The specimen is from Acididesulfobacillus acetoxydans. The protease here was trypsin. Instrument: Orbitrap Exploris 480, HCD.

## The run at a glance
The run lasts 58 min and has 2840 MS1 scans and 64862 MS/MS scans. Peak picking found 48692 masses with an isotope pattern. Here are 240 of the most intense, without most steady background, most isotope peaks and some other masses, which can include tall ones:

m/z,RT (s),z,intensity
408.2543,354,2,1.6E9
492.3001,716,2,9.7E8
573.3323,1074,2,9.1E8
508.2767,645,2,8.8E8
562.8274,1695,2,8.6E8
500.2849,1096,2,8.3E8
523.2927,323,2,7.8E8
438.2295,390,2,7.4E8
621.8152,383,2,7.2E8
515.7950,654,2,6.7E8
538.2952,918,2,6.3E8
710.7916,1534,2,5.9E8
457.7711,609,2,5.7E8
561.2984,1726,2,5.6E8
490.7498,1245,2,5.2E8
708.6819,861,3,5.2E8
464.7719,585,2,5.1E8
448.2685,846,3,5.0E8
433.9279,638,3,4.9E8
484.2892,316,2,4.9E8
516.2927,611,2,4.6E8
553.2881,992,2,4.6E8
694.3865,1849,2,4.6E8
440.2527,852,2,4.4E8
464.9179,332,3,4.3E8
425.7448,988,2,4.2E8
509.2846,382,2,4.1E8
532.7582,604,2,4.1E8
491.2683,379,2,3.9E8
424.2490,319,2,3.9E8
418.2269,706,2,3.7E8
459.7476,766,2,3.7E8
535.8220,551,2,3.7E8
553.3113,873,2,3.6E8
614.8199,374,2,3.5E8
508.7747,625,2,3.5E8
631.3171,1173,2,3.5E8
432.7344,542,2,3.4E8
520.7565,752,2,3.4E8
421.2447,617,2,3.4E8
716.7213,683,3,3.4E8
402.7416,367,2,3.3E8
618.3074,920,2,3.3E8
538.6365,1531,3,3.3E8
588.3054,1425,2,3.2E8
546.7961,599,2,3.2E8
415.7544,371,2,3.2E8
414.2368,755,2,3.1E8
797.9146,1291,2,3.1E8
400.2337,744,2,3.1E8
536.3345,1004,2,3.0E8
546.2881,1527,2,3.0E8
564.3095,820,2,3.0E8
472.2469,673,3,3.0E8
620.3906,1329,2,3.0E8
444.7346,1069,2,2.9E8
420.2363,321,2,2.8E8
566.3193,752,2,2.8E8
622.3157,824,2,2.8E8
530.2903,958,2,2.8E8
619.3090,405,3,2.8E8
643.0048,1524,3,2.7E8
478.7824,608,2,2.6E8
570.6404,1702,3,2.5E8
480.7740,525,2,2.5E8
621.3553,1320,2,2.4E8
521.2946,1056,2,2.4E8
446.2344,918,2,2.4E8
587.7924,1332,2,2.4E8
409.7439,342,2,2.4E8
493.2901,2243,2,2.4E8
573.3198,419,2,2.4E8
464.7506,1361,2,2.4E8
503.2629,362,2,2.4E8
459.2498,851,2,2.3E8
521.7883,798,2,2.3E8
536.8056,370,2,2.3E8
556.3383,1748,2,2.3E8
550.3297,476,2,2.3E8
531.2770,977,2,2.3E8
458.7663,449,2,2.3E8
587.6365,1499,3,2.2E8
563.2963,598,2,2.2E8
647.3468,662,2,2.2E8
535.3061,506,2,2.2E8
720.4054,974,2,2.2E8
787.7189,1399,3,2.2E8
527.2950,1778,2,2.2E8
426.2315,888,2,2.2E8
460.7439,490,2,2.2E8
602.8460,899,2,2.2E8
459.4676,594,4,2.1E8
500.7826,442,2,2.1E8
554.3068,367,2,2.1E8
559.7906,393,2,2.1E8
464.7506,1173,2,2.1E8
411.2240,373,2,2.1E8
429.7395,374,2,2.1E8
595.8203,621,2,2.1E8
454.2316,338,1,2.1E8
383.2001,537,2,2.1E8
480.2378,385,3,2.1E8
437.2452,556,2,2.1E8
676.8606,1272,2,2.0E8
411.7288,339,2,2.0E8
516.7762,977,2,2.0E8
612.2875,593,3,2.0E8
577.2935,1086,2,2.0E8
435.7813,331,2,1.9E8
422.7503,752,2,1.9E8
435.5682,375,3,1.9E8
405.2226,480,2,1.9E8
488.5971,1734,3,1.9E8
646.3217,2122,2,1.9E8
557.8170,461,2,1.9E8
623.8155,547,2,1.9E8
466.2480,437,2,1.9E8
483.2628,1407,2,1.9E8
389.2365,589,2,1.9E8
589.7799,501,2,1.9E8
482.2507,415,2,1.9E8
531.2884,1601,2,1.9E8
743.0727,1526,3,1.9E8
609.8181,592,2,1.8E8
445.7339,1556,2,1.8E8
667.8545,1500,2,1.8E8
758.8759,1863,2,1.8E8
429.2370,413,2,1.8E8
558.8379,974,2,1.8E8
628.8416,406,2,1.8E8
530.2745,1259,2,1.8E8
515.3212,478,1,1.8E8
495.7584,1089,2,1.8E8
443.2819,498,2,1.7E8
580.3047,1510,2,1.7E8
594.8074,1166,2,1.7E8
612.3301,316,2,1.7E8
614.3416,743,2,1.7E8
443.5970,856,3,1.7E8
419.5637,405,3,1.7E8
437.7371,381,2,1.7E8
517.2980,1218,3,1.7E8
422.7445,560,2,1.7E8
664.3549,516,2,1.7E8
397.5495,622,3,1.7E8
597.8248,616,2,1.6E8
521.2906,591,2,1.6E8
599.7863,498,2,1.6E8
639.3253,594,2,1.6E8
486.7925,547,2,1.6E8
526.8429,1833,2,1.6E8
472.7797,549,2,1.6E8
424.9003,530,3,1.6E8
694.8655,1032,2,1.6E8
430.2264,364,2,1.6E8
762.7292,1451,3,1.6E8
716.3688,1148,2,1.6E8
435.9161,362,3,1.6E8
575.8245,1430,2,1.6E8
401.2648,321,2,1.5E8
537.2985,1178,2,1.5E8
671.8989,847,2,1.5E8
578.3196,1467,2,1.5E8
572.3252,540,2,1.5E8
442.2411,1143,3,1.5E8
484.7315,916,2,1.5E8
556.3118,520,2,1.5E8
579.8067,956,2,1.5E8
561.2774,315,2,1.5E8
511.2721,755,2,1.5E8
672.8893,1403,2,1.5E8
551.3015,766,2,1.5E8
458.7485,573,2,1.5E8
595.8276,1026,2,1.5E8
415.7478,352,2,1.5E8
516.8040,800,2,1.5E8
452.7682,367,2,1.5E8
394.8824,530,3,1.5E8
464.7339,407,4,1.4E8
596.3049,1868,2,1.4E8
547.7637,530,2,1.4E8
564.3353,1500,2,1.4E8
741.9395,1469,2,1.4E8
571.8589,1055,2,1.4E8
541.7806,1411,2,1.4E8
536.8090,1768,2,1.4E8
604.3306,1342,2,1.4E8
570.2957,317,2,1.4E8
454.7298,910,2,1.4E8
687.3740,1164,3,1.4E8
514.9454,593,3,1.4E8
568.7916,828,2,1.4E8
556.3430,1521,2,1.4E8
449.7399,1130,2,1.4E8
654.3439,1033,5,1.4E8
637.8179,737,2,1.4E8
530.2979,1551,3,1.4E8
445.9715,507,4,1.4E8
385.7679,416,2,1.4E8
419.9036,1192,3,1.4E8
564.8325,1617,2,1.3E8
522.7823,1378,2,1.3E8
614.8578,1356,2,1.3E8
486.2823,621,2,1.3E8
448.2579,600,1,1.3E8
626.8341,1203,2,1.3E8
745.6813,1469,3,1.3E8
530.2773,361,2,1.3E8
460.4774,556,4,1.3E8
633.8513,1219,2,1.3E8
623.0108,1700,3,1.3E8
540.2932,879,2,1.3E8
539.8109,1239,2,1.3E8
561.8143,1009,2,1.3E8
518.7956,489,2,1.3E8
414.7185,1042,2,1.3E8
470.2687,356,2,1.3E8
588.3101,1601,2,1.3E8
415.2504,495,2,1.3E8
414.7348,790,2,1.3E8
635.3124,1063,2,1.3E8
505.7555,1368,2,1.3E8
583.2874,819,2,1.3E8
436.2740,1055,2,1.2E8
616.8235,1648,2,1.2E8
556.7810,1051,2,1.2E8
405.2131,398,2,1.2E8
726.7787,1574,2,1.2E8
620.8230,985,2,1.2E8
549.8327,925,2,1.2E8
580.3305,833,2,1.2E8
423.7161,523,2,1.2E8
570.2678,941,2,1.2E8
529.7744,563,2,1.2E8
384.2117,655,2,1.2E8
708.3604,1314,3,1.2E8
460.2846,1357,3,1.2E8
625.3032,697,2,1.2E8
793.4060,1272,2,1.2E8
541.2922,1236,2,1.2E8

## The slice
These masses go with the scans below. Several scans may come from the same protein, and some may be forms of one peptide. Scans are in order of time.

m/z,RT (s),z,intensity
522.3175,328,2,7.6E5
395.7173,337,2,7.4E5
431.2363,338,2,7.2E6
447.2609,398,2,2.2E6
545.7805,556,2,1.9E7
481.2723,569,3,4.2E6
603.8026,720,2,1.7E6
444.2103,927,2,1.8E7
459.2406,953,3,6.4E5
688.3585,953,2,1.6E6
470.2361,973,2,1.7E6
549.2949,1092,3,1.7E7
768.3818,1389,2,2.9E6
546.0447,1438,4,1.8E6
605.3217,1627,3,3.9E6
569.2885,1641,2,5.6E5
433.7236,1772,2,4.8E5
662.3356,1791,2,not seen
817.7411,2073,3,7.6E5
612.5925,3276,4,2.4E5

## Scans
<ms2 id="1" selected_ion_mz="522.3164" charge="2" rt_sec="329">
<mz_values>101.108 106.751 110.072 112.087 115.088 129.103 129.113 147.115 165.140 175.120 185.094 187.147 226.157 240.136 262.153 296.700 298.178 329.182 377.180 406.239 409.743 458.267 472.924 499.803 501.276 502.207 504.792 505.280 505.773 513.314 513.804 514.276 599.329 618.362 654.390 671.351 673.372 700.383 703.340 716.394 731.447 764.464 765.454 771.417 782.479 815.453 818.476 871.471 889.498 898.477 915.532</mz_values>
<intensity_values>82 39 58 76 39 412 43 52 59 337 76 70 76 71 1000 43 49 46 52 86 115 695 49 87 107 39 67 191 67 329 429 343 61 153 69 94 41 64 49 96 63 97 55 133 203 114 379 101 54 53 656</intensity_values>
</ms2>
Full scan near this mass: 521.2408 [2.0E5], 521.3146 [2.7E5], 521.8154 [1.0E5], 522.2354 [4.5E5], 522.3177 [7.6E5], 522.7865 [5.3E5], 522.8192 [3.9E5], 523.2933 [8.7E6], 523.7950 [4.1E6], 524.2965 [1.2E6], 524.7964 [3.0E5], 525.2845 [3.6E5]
Peptide candidates:
  KPSIIKDSR | 99%
Source protein: Signal recognition particle protein (ffh, A0A8S0XCP6)
Fragment assignments: 175.120 is y1 | 262.153 is y2 | 377.180 is y3 | 505.280 is y4 | 618.362 is y5 | 731.447 is y6 | 818.476 is y7 | 409.743 is y7^2 | 915.532 is y8 | 458.267 is y8^2 | 226.157 is b2 | 782.479 is b7 | 764.464 is b7-H2O | 765.454 is b7-NH3 | 101.108 is a1 | 513.314 is parent-H2O^2 | 513.804 is parent-NH3^2 | 185.094 is internal-PS | 298.178 is internal-PSI | 654.390 is internal-PSIIKD | 112.087 is imm(R-NH3) | 129.113 is imm(R)

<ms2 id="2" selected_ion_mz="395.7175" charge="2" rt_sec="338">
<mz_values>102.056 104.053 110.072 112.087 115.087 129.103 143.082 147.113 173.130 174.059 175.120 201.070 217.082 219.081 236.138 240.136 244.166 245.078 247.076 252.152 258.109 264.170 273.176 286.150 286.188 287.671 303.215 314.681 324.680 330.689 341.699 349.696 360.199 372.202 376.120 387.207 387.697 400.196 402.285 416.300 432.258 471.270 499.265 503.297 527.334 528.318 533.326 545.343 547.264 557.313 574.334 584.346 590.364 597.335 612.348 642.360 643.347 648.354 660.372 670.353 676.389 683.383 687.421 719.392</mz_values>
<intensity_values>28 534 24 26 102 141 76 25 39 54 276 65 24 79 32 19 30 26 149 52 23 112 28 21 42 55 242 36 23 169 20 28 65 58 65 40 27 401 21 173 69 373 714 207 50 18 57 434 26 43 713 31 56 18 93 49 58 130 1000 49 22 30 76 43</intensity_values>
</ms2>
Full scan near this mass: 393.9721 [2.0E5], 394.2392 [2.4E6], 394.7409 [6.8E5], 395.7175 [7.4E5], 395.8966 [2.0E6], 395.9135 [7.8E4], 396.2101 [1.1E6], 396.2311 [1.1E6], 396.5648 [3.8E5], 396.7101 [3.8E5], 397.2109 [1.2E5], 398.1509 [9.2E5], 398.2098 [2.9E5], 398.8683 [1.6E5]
Peptide candidates:
  AADMVRK | 90%
Source protein: Glutaredoxin (DEACI_2470, A0A8S0WZ48)
Fragment assignments: 147.113 is y1 | 303.215 is y2 | 402.285 is y3 | 533.326 is y4 | 648.354 is y5 | 324.680 is y5^2 | 719.392 is y6 | 360.199 is y6^2 | 143.082 is b2 | 258.109 is b3 | 129.103 is y1-H2O | 286.188 is y2-NH3 | 115.087 is a2 | 387.207 is parent-NH3^2 | 104.053 is imm(M) | 112.087 is imm(R-NH3)

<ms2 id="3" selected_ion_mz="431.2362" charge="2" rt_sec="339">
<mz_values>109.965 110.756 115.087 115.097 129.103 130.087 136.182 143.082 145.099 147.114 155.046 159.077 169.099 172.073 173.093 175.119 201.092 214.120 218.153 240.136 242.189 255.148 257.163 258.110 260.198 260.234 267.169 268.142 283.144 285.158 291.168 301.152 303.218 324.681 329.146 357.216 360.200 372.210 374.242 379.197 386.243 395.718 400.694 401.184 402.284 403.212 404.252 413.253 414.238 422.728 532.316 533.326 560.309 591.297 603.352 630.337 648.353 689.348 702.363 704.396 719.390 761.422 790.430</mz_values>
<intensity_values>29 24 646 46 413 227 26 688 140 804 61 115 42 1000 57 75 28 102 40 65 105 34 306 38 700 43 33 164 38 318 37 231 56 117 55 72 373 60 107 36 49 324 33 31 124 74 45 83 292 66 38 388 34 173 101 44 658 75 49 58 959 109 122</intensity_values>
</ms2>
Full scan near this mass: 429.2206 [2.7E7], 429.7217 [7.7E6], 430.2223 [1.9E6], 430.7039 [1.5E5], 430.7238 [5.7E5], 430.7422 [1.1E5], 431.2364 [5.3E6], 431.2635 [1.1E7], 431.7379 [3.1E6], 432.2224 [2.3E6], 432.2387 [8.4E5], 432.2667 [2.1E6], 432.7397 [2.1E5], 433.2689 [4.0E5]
Compared with scan 2, this peptide measures about 71.04 Da heavier. The two peak together, so the shorter may have broken off the longer in the ion source. Recurring here: that scan's y1, y2, y3, y4, y5, y5^2, y6 and y6^2. Shifted by that mass: scan 2's b3 to 329.146 (b4 here).
Peptide candidates:
  AAADMVRK | 99%
Source protein: Glutaredoxin (DEACI_2470, A0A8S0WZ48)
Fragment assignments: 147.114 is y1 | 303.218 is y2 | 402.284 is y3 | 533.326 is y4 | 267.169 is y4^2 | 648.353 is y5 | 324.681 is y5^2 | 719.390 is y6 | 360.200 is y6^2 | 790.430 is y7 | 395.718 is y7^2 | 143.082 is b2 | 214.120 is b3 | 329.146 is b4 | 129.103 is y1-H2O | 130.087 is y1-NH3 | 630.337 is y5-H2O | 702.363 is y6-NH3 | 115.087 is a2 | 301.152 is a4 | 422.728 is parent-NH3^2 | 258.110 is internal-AAD

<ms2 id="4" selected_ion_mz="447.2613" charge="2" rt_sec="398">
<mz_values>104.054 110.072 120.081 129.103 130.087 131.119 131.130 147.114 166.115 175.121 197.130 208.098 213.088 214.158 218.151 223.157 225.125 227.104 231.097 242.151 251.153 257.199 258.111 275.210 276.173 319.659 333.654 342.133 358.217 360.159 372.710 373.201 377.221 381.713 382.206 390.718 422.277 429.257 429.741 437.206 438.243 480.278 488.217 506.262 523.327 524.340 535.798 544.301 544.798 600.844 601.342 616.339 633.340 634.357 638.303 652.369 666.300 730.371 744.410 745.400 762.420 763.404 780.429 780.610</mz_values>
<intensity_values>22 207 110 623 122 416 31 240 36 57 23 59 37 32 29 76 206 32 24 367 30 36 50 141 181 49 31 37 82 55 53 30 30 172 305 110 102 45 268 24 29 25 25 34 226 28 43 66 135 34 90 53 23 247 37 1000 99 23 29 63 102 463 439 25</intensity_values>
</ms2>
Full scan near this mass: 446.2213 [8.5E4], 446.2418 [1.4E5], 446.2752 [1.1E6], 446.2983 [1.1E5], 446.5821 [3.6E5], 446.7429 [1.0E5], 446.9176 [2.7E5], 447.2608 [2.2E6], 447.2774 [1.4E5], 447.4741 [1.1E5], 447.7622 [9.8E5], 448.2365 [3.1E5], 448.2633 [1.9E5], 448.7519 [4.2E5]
Peptide candidates:
  LQETFKK | 99%
Source protein: Signal recognition particle protein (ffh, A0A8S0XCP6)
Fragment assignments: 147.114 is y1 | 275.210 is y2 | 422.277 is y3 | 523.327 is y4 | 652.369 is y5 | 780.429 is y6 | 390.718 is y6^2 | 242.151 is b2 | 129.103 is y1-H2O | 130.087 is y1-NH3 | 257.199 is y2-H2O | 634.357 is y5-H2O | 762.420 is y6-H2O | 763.404 is y6-NH3 | 381.713 is y6-H2O^2 | 382.206 is y6-NH3^2 | 225.125 is b2-NH3 | 214.158 is a2 | 213.088 is internal-ET-H2O | 231.097 is internal-ET | 258.111 is internal-QE | 276.173 is internal-FK | 377.221 is internal-TFK | 506.262 is internal-ETFK | 120.081 is imm(F)

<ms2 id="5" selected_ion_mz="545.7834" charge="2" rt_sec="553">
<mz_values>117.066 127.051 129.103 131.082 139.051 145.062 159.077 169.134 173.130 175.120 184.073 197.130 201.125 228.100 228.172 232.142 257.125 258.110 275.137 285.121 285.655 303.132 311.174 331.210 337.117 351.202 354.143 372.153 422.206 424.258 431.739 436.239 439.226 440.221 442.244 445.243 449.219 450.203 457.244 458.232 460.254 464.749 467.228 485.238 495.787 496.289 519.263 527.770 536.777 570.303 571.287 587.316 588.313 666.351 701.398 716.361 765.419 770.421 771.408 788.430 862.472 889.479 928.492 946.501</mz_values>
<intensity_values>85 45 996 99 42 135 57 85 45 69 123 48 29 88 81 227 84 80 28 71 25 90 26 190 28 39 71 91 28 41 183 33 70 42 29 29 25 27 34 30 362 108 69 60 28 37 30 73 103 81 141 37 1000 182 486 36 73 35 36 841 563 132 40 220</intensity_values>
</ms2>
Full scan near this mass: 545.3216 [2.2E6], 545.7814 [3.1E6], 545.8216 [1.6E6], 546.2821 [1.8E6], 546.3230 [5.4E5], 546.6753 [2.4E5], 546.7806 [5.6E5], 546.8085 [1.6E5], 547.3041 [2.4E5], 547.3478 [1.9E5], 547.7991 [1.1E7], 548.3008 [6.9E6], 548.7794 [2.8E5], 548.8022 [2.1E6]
Peptide candidates:
  GSGTSIQEVGR | 99%
Source protein: Signal recognition particle protein (ffh, A0A8S0XCP6)
Fragment assignments: 175.120 is y1 | 232.142 is y2 | 331.210 is y3 | 460.254 is y4 | 588.313 is y5 | 701.398 is y6 | 351.202 is y6^2 | 788.430 is y7 | 889.479 is y8 | 445.243 is y8^2 | 946.501 is y9 | 145.062 is b2 | 303.132 is b4 | 442.244 is y4-H2O | 570.303 is y5-H2O | 571.287 is y5-NH3 | 285.655 is y5-H2O^2 | 770.421 is y7-H2O | 771.408 is y7-NH3 | 436.239 is y8-H2O^2 | 928.492 is y9-H2O | 464.749 is y9-H2O^2 | 127.051 is b2-H2O | 184.073 is b3-H2O | 285.121 is b4-H2O | 372.153 is b5-H2O | 485.238 is b6-H2O | 117.066 is a2 | 275.137 is a4 | 536.777 is parent-H2O^2 | 131.082 is internal-GT-CO | 159.077 is internal-GT | 173.130 is internal-SI-CO | 201.125 is internal-SI | 258.110 is internal-QE

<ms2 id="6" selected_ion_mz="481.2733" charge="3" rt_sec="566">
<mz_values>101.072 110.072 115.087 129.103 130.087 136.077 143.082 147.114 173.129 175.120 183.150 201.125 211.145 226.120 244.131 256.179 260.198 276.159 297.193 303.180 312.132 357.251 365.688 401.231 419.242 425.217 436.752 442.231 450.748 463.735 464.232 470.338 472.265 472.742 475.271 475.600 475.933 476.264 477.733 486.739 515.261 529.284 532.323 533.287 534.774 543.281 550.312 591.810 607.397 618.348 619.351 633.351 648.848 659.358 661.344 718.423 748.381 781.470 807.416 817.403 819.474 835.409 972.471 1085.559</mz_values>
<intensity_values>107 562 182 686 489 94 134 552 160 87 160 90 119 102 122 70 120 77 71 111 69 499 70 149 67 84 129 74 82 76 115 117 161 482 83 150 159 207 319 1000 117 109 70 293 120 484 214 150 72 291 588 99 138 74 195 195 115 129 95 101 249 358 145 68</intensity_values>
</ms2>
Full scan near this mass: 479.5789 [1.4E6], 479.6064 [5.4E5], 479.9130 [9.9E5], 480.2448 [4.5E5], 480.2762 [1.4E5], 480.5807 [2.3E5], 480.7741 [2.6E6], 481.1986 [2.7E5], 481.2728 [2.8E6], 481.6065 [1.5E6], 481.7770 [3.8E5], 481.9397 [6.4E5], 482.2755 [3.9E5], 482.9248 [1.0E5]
Peptide candidates:
  RVYGGQSSHIPLK | 99%
Source protein: Protein translocase subunit SecY (secY, A0A8S0WWB5)
Fragment assignments: 147.114 is y1 | 260.198 is y2 | 357.251 is y3 | 470.338 is y4 | 607.397 is y5 | 256.179 is b2 | 419.242 is b3 | 476.264 is b4 | 533.287 is b5 | 661.344 is b6 | 748.381 is b7 | 835.409 is b8 | 972.471 is b9 | 486.739 is b9^2 | 1085.559 is b10 | 543.281 is b10^2 | 591.810 is b11^2 | 129.103 is y1-H2O | 130.087 is y1-NH3 | 401.231 is b3-H2O | 365.688 is b7-H2O^2 | 817.403 is b8-H2O | 477.733 is b9-H2O^2 | 633.351 is a6 | 807.416 is a8 | 475.271 is parent-H2O^3 | 475.600 is parent-NH3^3 | 183.150 is internal-IP-CO | 211.145 is internal-IP | 312.132 is internal-SSH | 425.217 is internal-SSHI | 101.072 is imm(Q) | 110.072 is imm(H) | 136.077 is imm(Y) | 475.933 is parent-NH3^3 M+1

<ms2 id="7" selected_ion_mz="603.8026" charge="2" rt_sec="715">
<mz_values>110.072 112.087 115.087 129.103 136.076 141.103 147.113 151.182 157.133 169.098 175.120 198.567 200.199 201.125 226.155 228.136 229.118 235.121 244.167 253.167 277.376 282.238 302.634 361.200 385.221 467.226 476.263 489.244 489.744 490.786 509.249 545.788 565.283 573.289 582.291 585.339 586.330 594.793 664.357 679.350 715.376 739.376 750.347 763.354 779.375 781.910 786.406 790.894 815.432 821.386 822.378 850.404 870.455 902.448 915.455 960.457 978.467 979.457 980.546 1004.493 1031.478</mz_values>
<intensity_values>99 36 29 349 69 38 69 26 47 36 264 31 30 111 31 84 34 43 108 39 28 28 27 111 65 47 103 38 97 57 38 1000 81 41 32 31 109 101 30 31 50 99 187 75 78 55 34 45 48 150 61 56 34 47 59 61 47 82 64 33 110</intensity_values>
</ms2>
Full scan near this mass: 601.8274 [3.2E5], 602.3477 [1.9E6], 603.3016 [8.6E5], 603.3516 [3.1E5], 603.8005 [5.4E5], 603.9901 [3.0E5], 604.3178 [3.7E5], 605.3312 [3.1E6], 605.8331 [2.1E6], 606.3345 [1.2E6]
Peptide candidates:
  DLRAPGEYER picked at isotope +1 | 90%
  LNEADVTAAM[+15.9949]R | 5%
Source protein: CoB--CoM heterodisulfide reductase 1 iron-sulfur subunit A (DEACI_0457, A0A8S0W1S7)
Fragment assignments (best match): 175.120 is y1 | 467.226 is y3 | 750.347 is y6 | 821.386 is y7 | 489.244 is y8^2 | 545.788 is y9^2 | 229.118 is b2 | 385.221 is b3 | 739.376 is b7 | 902.448 is b8 | 1031.478 is b9 | 960.457 is y8-NH3 | 201.125 is a2 | 594.793 is parent-NH3^2 | 141.103 is internal-AP-CO | 169.098 is internal-AP | 112.087 is imm(R-NH3) | 136.076 is imm(Y) | 489.744 is y8^2 M+1

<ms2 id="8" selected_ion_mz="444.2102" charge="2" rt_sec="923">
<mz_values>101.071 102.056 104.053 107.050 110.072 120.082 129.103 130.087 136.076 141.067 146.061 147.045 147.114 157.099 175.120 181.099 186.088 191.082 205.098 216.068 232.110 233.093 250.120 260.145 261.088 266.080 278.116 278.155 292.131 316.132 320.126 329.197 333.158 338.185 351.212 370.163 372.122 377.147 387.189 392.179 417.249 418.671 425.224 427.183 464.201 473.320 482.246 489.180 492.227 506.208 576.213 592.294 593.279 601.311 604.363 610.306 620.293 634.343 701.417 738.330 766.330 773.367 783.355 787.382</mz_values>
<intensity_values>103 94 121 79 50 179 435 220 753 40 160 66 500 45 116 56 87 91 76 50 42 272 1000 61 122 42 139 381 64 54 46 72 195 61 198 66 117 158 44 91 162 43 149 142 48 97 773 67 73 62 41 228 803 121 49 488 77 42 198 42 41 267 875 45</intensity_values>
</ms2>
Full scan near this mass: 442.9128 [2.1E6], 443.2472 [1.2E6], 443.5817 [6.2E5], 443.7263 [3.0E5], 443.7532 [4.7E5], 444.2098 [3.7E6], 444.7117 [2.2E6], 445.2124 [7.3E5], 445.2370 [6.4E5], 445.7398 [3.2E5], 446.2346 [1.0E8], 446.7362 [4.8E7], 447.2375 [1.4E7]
Peptide candidates:
  NYQGFMK | 99%
Source protein: Protein translocase subunit SecY (secY, A0A8S0WWB5)
Fragment assignments: 147.114 is y1 | 278.155 is y2 | 425.224 is y3 | 482.246 is y4 | 610.306 is y5 | 773.367 is y6 | 387.189 is y6^2 | 278.116 is b2 | 129.103 is y1-H2O | 130.087 is y1-NH3 | 260.145 is y2-H2O | 593.279 is y5-NH3 | 261.088 is b2-NH3 | 250.120 is a2 | 186.088 is internal-QG | 205.098 is internal-GF | 292.131 is internal-YQ | 333.158 is internal-QGF | 464.201 is internal-QGFM | 101.071 is imm(Q) | 104.053 is imm(M) | 120.082 is imm(F) | 136.076 is imm(Y)

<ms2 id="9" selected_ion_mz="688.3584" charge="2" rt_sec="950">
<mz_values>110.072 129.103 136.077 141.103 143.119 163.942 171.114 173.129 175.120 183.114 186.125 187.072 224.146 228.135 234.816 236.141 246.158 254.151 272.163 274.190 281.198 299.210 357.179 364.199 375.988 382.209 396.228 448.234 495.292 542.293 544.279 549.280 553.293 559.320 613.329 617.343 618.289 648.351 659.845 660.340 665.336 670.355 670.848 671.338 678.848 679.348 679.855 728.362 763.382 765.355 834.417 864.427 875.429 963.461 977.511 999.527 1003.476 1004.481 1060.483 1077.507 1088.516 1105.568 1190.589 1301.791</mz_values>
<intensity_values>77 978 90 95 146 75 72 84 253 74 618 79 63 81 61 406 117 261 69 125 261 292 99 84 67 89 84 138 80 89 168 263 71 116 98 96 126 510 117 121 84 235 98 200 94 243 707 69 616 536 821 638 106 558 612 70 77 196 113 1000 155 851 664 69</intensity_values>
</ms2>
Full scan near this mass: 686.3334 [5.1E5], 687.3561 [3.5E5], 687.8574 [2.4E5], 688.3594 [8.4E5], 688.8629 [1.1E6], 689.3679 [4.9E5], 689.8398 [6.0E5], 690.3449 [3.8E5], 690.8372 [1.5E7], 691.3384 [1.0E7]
Peptide candidates:
  GKLNEADVTAAMR | 99%
Source protein: Signal recognition particle protein (ffh, A0A8S0XCP6)
Fragment assignments: 175.120 is y1 | 448.234 is y4 | 549.280 is y5 | 648.351 is y6 | 763.382 is y7 | 834.417 is y8 | 963.461 is y9 | 1077.507 is y10 | 1190.589 is y11 | 659.845 is y12^2 | 186.125 is b2 | 299.210 is b3 | 542.293 is b5 | 613.329 is b6 | 728.362 is b7 | 999.527 is b10 | 1060.483 is y10-NH3 | 281.198 is b3-H2O | 396.228 is b4-NH3 | 679.348 is parent-H2O^2 | 187.072 is internal-AD | 228.135 is internal-LN | 254.151 is internal-VTA-H2O | 272.163 is internal-VTA | 357.179 is internal-LNE

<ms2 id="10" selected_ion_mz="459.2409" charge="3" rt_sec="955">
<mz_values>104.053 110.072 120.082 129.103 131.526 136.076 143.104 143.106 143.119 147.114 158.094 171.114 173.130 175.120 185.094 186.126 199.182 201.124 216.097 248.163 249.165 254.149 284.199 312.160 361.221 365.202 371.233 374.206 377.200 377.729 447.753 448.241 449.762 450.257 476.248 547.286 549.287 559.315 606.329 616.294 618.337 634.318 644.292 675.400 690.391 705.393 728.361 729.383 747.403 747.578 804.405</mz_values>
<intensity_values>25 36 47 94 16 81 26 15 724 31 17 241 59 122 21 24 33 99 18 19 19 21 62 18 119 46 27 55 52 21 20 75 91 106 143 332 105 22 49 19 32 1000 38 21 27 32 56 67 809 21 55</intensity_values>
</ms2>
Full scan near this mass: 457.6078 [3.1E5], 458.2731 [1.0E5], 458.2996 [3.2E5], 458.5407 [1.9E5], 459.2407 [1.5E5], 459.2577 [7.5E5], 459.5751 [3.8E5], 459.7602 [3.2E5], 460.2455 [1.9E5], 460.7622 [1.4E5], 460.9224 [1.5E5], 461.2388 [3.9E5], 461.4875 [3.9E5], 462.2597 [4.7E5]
The same neutral mass as scan 9, at another charge and at about the same time. The peaks in common include that scan's b2, b7, y1, y4 and y5.
Peptide candidates:
  GKLNEADVTAAMR | 90%
Source protein: Signal recognition particle protein (ffh, A0A8S0XCP6)
Fragment assignments: 175.120 is y1 | 377.200 is y3 | 448.241 is y4 | 549.287 is y5 | 186.126 is b2 | 728.361 is b7 | 158.094 is y1-NH3 | 104.053 is imm(M)
Further peaks fit a co-eluting peptide: GILSADSVR (2+), giving 171.114 is b2 | 284.199 is b3 | 361.221 is y3 | 371.233 is b4 | 476.248 is y4 | 547.286 is y5 | 634.318 is y6 | 747.403 is y7

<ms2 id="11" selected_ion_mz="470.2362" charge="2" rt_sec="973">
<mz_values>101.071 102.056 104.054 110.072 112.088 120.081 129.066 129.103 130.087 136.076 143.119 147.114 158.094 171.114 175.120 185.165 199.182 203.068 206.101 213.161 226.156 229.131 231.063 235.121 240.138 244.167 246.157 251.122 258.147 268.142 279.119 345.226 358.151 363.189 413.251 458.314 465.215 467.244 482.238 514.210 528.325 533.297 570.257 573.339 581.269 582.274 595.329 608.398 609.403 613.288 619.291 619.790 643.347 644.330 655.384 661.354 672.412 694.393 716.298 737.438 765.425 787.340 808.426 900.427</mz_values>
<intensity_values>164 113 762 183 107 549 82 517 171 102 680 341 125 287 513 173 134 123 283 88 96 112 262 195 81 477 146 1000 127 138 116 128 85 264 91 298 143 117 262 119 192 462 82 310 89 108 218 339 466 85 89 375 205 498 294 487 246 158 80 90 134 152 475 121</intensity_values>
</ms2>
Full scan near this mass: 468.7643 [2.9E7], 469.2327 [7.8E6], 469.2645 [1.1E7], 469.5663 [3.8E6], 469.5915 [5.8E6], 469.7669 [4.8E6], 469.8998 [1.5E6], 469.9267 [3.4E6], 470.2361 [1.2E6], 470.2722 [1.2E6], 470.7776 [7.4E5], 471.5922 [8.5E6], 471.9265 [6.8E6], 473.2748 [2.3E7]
Peptide candidates:
  MFQGLSEK | 99%
Source protein: Signal recognition particle protein (ffh, A0A8S0XCP6)
Fragment assignments: 147.114 is y1 | 363.189 is y3 | 533.297 is y5 | 661.354 is y6 | 808.426 is y7 | 279.119 is b2 | 129.103 is y1-H2O | 130.087 is y1-NH3 | 258.147 is y2-H2O | 643.347 is y6-H2O | 644.330 is y6-NH3 | 251.122 is a2 | 101.071 is imm(Q) | 102.056 is imm(E) | 104.054 is imm(M) | 120.081 is imm(F)

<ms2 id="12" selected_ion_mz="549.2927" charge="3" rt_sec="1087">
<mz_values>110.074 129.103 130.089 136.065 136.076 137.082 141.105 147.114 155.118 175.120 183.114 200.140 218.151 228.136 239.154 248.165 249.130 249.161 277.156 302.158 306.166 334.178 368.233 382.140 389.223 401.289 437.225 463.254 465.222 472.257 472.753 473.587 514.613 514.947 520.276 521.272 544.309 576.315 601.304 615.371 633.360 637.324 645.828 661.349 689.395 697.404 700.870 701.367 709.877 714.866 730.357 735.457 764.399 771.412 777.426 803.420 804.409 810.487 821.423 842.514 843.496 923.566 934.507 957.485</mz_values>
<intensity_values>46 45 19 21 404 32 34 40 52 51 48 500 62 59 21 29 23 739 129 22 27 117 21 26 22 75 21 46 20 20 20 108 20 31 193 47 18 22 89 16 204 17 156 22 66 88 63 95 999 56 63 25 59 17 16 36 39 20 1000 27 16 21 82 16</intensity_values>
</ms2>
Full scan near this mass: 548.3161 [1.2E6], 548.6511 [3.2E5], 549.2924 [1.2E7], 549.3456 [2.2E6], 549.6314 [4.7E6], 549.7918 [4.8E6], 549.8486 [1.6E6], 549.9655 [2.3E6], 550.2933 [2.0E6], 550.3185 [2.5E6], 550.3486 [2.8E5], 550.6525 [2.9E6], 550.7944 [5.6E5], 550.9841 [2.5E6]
Peptide candidates:
  NIPFRDVDISRDAK | 90%
Source protein: Glutaredoxin (DEACI_2470, A0A8S0WZ48)
Fragment assignments: 147.114 is y1 | 218.151 is y2 | 576.315 is y5 | 689.395 is y6 | 661.349 is y11^2 | 709.877 is y12^2 | 473.587 is y12^3 | 228.136 is b2 | 472.257 is b4 | 957.485 is b8 | 714.866 is b12^2 | 129.103 is y1-H2O | 130.089 is y1-NH3 | 700.870 is y12-H2O^2 | 701.367 is y12-NH3^2 | 200.140 is a2 | 730.357 is internal-PFRDVD
Further peaks fit a co-eluting peptide: YIGMLGSQTK (2+), giving 277.156 is b2 | 334.178 is b3 | 463.254 is y4 | 465.222 is b4 | 520.276 is y5 | 633.360 is y6 | 764.399 is y7 | 821.423 is y8 | 934.507 is y9

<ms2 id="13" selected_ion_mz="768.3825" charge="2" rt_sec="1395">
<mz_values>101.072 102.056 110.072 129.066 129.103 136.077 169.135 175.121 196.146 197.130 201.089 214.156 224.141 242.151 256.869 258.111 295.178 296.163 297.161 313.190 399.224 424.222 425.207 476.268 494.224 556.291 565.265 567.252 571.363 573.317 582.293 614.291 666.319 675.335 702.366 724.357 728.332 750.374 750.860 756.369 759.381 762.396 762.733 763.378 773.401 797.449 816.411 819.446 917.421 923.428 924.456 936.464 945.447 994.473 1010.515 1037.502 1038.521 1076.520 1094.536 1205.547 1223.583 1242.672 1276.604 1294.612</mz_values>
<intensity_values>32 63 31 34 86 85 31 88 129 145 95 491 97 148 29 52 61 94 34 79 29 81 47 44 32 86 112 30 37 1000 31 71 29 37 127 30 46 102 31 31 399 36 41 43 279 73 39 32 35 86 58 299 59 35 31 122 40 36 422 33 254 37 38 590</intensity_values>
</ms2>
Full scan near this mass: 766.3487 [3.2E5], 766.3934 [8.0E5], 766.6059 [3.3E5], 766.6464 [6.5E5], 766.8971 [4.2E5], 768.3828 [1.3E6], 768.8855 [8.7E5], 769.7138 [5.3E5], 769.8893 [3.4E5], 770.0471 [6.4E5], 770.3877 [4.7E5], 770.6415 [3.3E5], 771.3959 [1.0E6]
Peptide candidates:
  QIAEGTYAEPPFGR | 99%
Source protein: Peptidase S54, rhomboid domain protein (DEACI_2549, A0A8S0W8K4)
Fragment assignments: 175.121 is y1 | 476.268 is y4 | 573.317 is y5 | 702.366 is y6 | 773.401 is y7 | 936.464 is y8 | 1037.502 is y9 | 1094.536 is y10 | 1223.583 is y11 | 1294.612 is y12 | 242.151 is b2 | 313.190 is b3 | 763.378 is b7 | 556.291 is y5-NH3 | 756.369 is y7-NH3 | 1076.520 is y10-H2O | 1205.547 is y11-H2O | 1276.604 is y12-H2O | 224.141 is b2-H2O | 295.178 is b3-H2O | 296.163 is b3-NH3 | 424.222 is b4-H2O | 425.207 is b4-NH3 | 582.293 is b6-H2O | 816.411 is b8-H2O | 945.447 is b9-H2O | 101.072 is a1 | 214.156 is a2 | 759.381 is parent-H2O^2 | 201.089 is internal-AE | 258.111 is internal-AEG | 102.056 is imm(E) | 136.077 is imm(Y)

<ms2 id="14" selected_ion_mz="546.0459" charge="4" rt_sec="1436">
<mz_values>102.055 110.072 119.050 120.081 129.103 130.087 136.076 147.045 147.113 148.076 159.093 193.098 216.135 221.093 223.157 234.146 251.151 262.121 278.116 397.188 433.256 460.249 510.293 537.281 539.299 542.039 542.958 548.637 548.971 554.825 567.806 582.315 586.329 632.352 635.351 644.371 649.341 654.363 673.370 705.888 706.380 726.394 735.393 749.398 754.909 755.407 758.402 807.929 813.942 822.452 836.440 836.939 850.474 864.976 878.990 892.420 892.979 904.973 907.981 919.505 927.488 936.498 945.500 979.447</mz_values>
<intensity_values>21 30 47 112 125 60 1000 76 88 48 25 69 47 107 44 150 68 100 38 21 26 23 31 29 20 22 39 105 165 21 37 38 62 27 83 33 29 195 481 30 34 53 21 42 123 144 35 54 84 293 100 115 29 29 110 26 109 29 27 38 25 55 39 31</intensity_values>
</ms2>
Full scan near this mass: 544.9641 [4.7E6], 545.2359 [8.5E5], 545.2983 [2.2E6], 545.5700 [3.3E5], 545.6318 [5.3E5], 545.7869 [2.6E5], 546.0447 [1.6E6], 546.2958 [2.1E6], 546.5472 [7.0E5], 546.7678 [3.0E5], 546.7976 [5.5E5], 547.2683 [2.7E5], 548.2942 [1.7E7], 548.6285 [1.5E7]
Peptide candidates:
  YGGFIPGLRPGRPTSDYISK | 90%
Source protein: Protein translocase subunit SecY (secY, A0A8S0WWB5)
Fragment assignments: 147.113 is y1 | 234.146 is y2 | 510.293 is y4 | 822.452 is y15^2 | 548.637 is y15^3 | 878.990 is y16^2 | 586.329 is y16^3 | 635.351 is y17^3 | 654.363 is y18^3 | 673.370 is y19^3 | 221.093 is b2 | 278.116 is b3 | 836.440 is b16^2 | 129.103 is y1-H2O | 130.087 is y1-NH3 | 216.135 is y2-H2O | 813.942 is y15-NH3^2 | 726.394 is b14-H2O^2 | 193.098 is a2 | 262.121 is internal-GGF | 120.081 is imm(F) | 136.076 is imm(Y) | 548.971 is y15^3 M+1 | 836.939 is b16^2 M+1

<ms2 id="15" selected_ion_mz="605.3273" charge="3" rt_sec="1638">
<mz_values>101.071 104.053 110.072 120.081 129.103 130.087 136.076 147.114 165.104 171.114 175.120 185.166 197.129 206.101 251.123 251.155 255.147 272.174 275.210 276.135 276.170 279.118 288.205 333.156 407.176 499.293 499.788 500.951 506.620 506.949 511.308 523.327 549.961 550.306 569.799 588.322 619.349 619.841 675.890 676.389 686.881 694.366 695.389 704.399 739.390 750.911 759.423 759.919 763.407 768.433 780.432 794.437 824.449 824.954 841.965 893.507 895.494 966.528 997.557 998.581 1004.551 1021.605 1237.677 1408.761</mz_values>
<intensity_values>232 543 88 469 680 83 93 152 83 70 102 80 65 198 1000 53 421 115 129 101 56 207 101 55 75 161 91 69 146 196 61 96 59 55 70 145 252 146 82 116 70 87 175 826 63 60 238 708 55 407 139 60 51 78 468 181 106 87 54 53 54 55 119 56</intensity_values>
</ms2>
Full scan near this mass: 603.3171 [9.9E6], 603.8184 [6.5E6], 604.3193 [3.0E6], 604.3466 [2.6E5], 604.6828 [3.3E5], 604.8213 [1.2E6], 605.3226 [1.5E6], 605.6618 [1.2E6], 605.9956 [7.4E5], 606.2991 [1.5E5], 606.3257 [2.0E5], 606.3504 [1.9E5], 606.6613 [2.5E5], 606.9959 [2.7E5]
Relative to scan 11, this peptide measures about 874.50 Da heavier. The peaks in common include scan 11's b2 and y1. Shifted by that mass: that scan's y3 to 1237.677 (y10 here).
Peptide candidates:
  MFQGLSEKLQETFKK | 99%
Source protein: Signal recognition particle protein (ffh, A0A8S0XCP6)
Fragment assignments: 147.114 is y1 | 275.210 is y2 | 523.327 is y4 | 780.432 is y6 | 893.507 is y7 | 1021.605 is y8 | 511.308 is y8^2 | 1237.677 is y10 | 619.349 is y10^2 | 675.890 is y11^2 | 704.399 is y12^2 | 768.433 is y13^2 | 841.965 is y14^2 | 279.118 is b2 | 407.176 is b3 | 129.103 is y1-H2O | 130.087 is y1-NH3 | 763.407 is y6-NH3 | 695.389 is y12-H2O^2 | 759.423 is y13-H2O^2 | 759.919 is y13-NH3^2 | 251.123 is a2 | 171.114 is internal-GL | 276.135 is internal-FQ | 276.170 is internal-FK | 333.156 is internal-FQG | 499.293 is internal-EKLQ | 101.071 is imm(Q) | 104.053 is imm(M) | 120.081 is imm(F) | 676.389 is y11^2 M+1

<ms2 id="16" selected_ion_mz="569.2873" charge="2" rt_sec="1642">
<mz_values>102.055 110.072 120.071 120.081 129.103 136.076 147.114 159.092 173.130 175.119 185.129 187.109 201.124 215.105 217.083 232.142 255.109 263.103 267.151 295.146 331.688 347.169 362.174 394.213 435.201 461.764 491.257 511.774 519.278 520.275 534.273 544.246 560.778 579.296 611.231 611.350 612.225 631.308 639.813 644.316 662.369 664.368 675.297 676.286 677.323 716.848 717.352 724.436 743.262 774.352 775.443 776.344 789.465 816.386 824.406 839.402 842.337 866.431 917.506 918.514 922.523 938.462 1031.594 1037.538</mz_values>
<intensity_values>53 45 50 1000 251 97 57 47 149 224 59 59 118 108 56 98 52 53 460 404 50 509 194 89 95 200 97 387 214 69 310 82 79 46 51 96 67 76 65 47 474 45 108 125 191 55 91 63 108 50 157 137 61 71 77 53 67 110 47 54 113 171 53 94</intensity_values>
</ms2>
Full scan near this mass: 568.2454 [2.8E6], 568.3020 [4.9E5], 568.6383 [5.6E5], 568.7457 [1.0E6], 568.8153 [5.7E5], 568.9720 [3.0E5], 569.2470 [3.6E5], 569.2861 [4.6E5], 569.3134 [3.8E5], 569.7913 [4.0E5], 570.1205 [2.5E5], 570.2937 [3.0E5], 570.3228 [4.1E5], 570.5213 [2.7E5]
Peptide candidates:
  DRGMVAWFR | 99%
Source protein: Peptidase S54, rhomboid domain protein (DEACI_2549, A0A8S0W8K4)
Fragment assignments: 175.119 is y1 | 866.431 is y7 | 511.774 is y8^2 | 816.386 is b7 | 255.109 is b2-NH3 | 560.778 is parent-NH3^2 | 120.081 is imm(F) | 159.092 is imm(W)

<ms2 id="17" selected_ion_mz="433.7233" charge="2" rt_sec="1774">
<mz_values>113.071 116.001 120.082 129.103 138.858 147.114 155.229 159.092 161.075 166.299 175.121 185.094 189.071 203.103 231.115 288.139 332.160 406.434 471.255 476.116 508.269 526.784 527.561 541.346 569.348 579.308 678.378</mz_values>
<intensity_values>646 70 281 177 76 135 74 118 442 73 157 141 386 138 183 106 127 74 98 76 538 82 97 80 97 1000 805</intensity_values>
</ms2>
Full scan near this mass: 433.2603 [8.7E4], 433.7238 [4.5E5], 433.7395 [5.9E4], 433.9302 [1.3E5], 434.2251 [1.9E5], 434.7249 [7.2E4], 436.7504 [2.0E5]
Peptide candidates:
  GMVAWFR | 98%
Source protein: Peptidase S54, rhomboid domain protein (DEACI_2549, A0A8S0W8K4)
Fragment assignments: 175.121 is y1 | 508.269 is y3 | 579.308 is y4 | 678.378 is y5 | 189.071 is b2 | 288.139 is b3 | 161.075 is a2 | 120.082 is imm(F) | 159.092 is imm(W)

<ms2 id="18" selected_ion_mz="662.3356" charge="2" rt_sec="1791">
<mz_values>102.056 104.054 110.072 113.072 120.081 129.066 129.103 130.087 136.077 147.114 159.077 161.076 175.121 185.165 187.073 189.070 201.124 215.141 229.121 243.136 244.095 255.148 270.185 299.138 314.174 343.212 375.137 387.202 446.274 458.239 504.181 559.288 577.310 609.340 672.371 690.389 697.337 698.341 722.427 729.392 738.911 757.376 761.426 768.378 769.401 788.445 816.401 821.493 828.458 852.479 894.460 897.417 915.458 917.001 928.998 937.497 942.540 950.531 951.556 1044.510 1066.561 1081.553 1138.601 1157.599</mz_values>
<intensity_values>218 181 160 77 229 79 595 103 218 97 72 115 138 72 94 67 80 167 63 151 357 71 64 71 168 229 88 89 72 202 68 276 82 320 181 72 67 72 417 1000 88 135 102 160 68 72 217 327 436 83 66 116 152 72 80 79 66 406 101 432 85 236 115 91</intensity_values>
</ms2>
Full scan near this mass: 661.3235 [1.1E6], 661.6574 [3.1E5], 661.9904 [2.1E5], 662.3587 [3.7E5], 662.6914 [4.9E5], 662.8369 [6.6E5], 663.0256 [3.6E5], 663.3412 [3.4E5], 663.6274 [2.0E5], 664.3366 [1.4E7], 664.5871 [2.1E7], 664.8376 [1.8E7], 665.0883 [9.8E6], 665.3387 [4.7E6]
Peptide candidates:
  IEALEAFYPDR | 99%
Source protein: Signal recognition particle protein (ffh, A0A8S0XCP6)
Fragment assignments: 175.121 is y1 | 387.202 is y3 | 697.337 is y5 | 768.378 is y6 | 897.417 is y7 | 243.136 is b2 | 314.174 is b3 | 215.141 is a2 | 102.056 is imm(E) | 120.081 is imm(F) | 136.077 is imm(Y)

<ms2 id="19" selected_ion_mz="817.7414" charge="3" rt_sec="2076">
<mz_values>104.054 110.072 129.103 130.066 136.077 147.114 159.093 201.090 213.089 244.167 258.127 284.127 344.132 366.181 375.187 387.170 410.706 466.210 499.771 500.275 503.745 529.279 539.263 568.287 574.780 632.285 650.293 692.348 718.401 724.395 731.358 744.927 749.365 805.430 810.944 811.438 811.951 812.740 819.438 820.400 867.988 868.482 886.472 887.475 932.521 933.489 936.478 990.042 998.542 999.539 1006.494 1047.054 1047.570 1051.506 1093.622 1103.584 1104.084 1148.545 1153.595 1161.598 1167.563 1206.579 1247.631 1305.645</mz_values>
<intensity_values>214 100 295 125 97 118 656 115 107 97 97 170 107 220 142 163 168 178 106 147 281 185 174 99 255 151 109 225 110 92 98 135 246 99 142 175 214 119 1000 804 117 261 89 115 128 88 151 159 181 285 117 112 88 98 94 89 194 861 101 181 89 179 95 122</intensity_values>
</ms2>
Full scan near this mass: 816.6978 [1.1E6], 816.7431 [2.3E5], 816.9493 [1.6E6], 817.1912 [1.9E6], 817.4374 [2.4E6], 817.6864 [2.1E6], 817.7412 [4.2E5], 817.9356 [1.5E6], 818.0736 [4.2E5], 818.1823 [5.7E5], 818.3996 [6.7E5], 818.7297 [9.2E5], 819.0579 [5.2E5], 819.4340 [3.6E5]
Peptide candidates: unassigned

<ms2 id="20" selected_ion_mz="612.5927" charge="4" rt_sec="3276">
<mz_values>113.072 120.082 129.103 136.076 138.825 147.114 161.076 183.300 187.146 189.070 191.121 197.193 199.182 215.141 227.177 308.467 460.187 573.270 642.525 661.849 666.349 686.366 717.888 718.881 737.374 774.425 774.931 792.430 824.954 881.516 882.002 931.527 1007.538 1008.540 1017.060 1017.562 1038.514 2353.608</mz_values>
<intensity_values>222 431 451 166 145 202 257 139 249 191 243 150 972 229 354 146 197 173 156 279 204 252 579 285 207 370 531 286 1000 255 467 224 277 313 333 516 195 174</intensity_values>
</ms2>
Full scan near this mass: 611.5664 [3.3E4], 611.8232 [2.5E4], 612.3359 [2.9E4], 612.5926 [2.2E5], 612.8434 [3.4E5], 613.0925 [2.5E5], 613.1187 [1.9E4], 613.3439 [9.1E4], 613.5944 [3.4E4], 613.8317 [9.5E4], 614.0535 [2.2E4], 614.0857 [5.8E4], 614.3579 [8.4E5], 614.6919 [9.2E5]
Peptide candidates:
  ILGMGDVLTLIEKAQQAFDEKK | 90%
Source protein: Signal recognition particle protein (ffh, A0A8S0XCP6)
Fragment assignments: 147.114 is y1 | 666.349 is y5 | 717.888 is y12^2 | 774.425 is y13^2 | 824.954 is y14^2 | 1017.060 is y18^2 | 227.177 is b2 | 686.366 is b7 | 129.103 is y1-H2O | 1008.540 is y18-NH3^2 | 199.182 is a2 | 161.076 is internal-GM-CO | 187.146 is internal-LT-CO | 189.070 is internal-GM | 215.141 is internal-LT | 120.082 is imm(F) | 774.931 is y13^2 M+1 | 1017.562 is y18^2 M+1

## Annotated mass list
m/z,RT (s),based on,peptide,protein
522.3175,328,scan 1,KPSIIKDSR,ffh
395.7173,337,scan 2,AADMVRK,Glutaredoxin (A0A8S0WZ48)
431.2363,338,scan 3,AAADMVRK,Glutaredoxin (A0A8S0WZ48)
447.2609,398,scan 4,LQETFKK,ffh
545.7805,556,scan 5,GSGTSIQEVGR,ffh
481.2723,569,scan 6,RVYGGQSSHIPLK,secY
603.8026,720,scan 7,DLRAPGEYER picked at isotope +1,CoB--CoM heterodisulfide reductase 1 iron-sulfur subunit A (A0A8S0W1S7)
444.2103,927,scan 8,NYQGFMK,secY
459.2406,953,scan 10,GKLNEADVTAAMR,ffh
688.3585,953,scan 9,GKLNEADVTAAMR,ffh
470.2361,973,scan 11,MFQGLSEK,ffh
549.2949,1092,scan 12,NIPFRDVDISRDAK,Glutaredoxin (A0A8S0WZ48)
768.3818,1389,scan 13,QIAEGTYAEPPFGR,"Peptidase S54, rhomboid domain protein (A0A8S0W8K4)"
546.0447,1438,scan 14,YGGFIPGLRPGRPTSDYISK,secY
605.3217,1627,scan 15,MFQGLSEKLQETFKK,ffh
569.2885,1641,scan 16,DRGMVAWFR,"Peptidase S54, rhomboid domain protein (A0A8S0W8K4)"
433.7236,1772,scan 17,GMVAWFR,"Peptidase S54, rhomboid domain protein (A0A8S0W8K4)"
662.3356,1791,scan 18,IEALEAFYPDR,ffh
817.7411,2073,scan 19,unlabelled,-
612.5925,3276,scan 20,ILGMGDVLTLIEKAQQAFDEKK,ffh

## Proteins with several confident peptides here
- Scans 1, 4, 5, 9, 10, 11, 15, 18 and 20: 8 peptides of Signal recognition particle protein (ffh, A0A8S0XCP6). These scans cover residues 1-15, 20-32, 277-287, 292-313, 385-393 and 400-410 of its 448 residues.
- Scans 2, 3 and 12: 3 peptides of Glutaredoxin (DEACI_2470, A0A8S0WZ48). These scans cover residues 25-46 of its 78 residues.
- Scans 6, 8 and 14: 3 peptides of Protein translocase subunit SecY (secY, A0A8S0WWB5). These scans cover residues 248-260, 342-361 and 422-428 of its 428 residues.
- Scans 13, 16 and 17: 3 peptides of Peptidase S54, rhomboid domain protein (DEACI_2549, A0A8S0W8K4). These scans cover residues 105-127 of its 342 residues.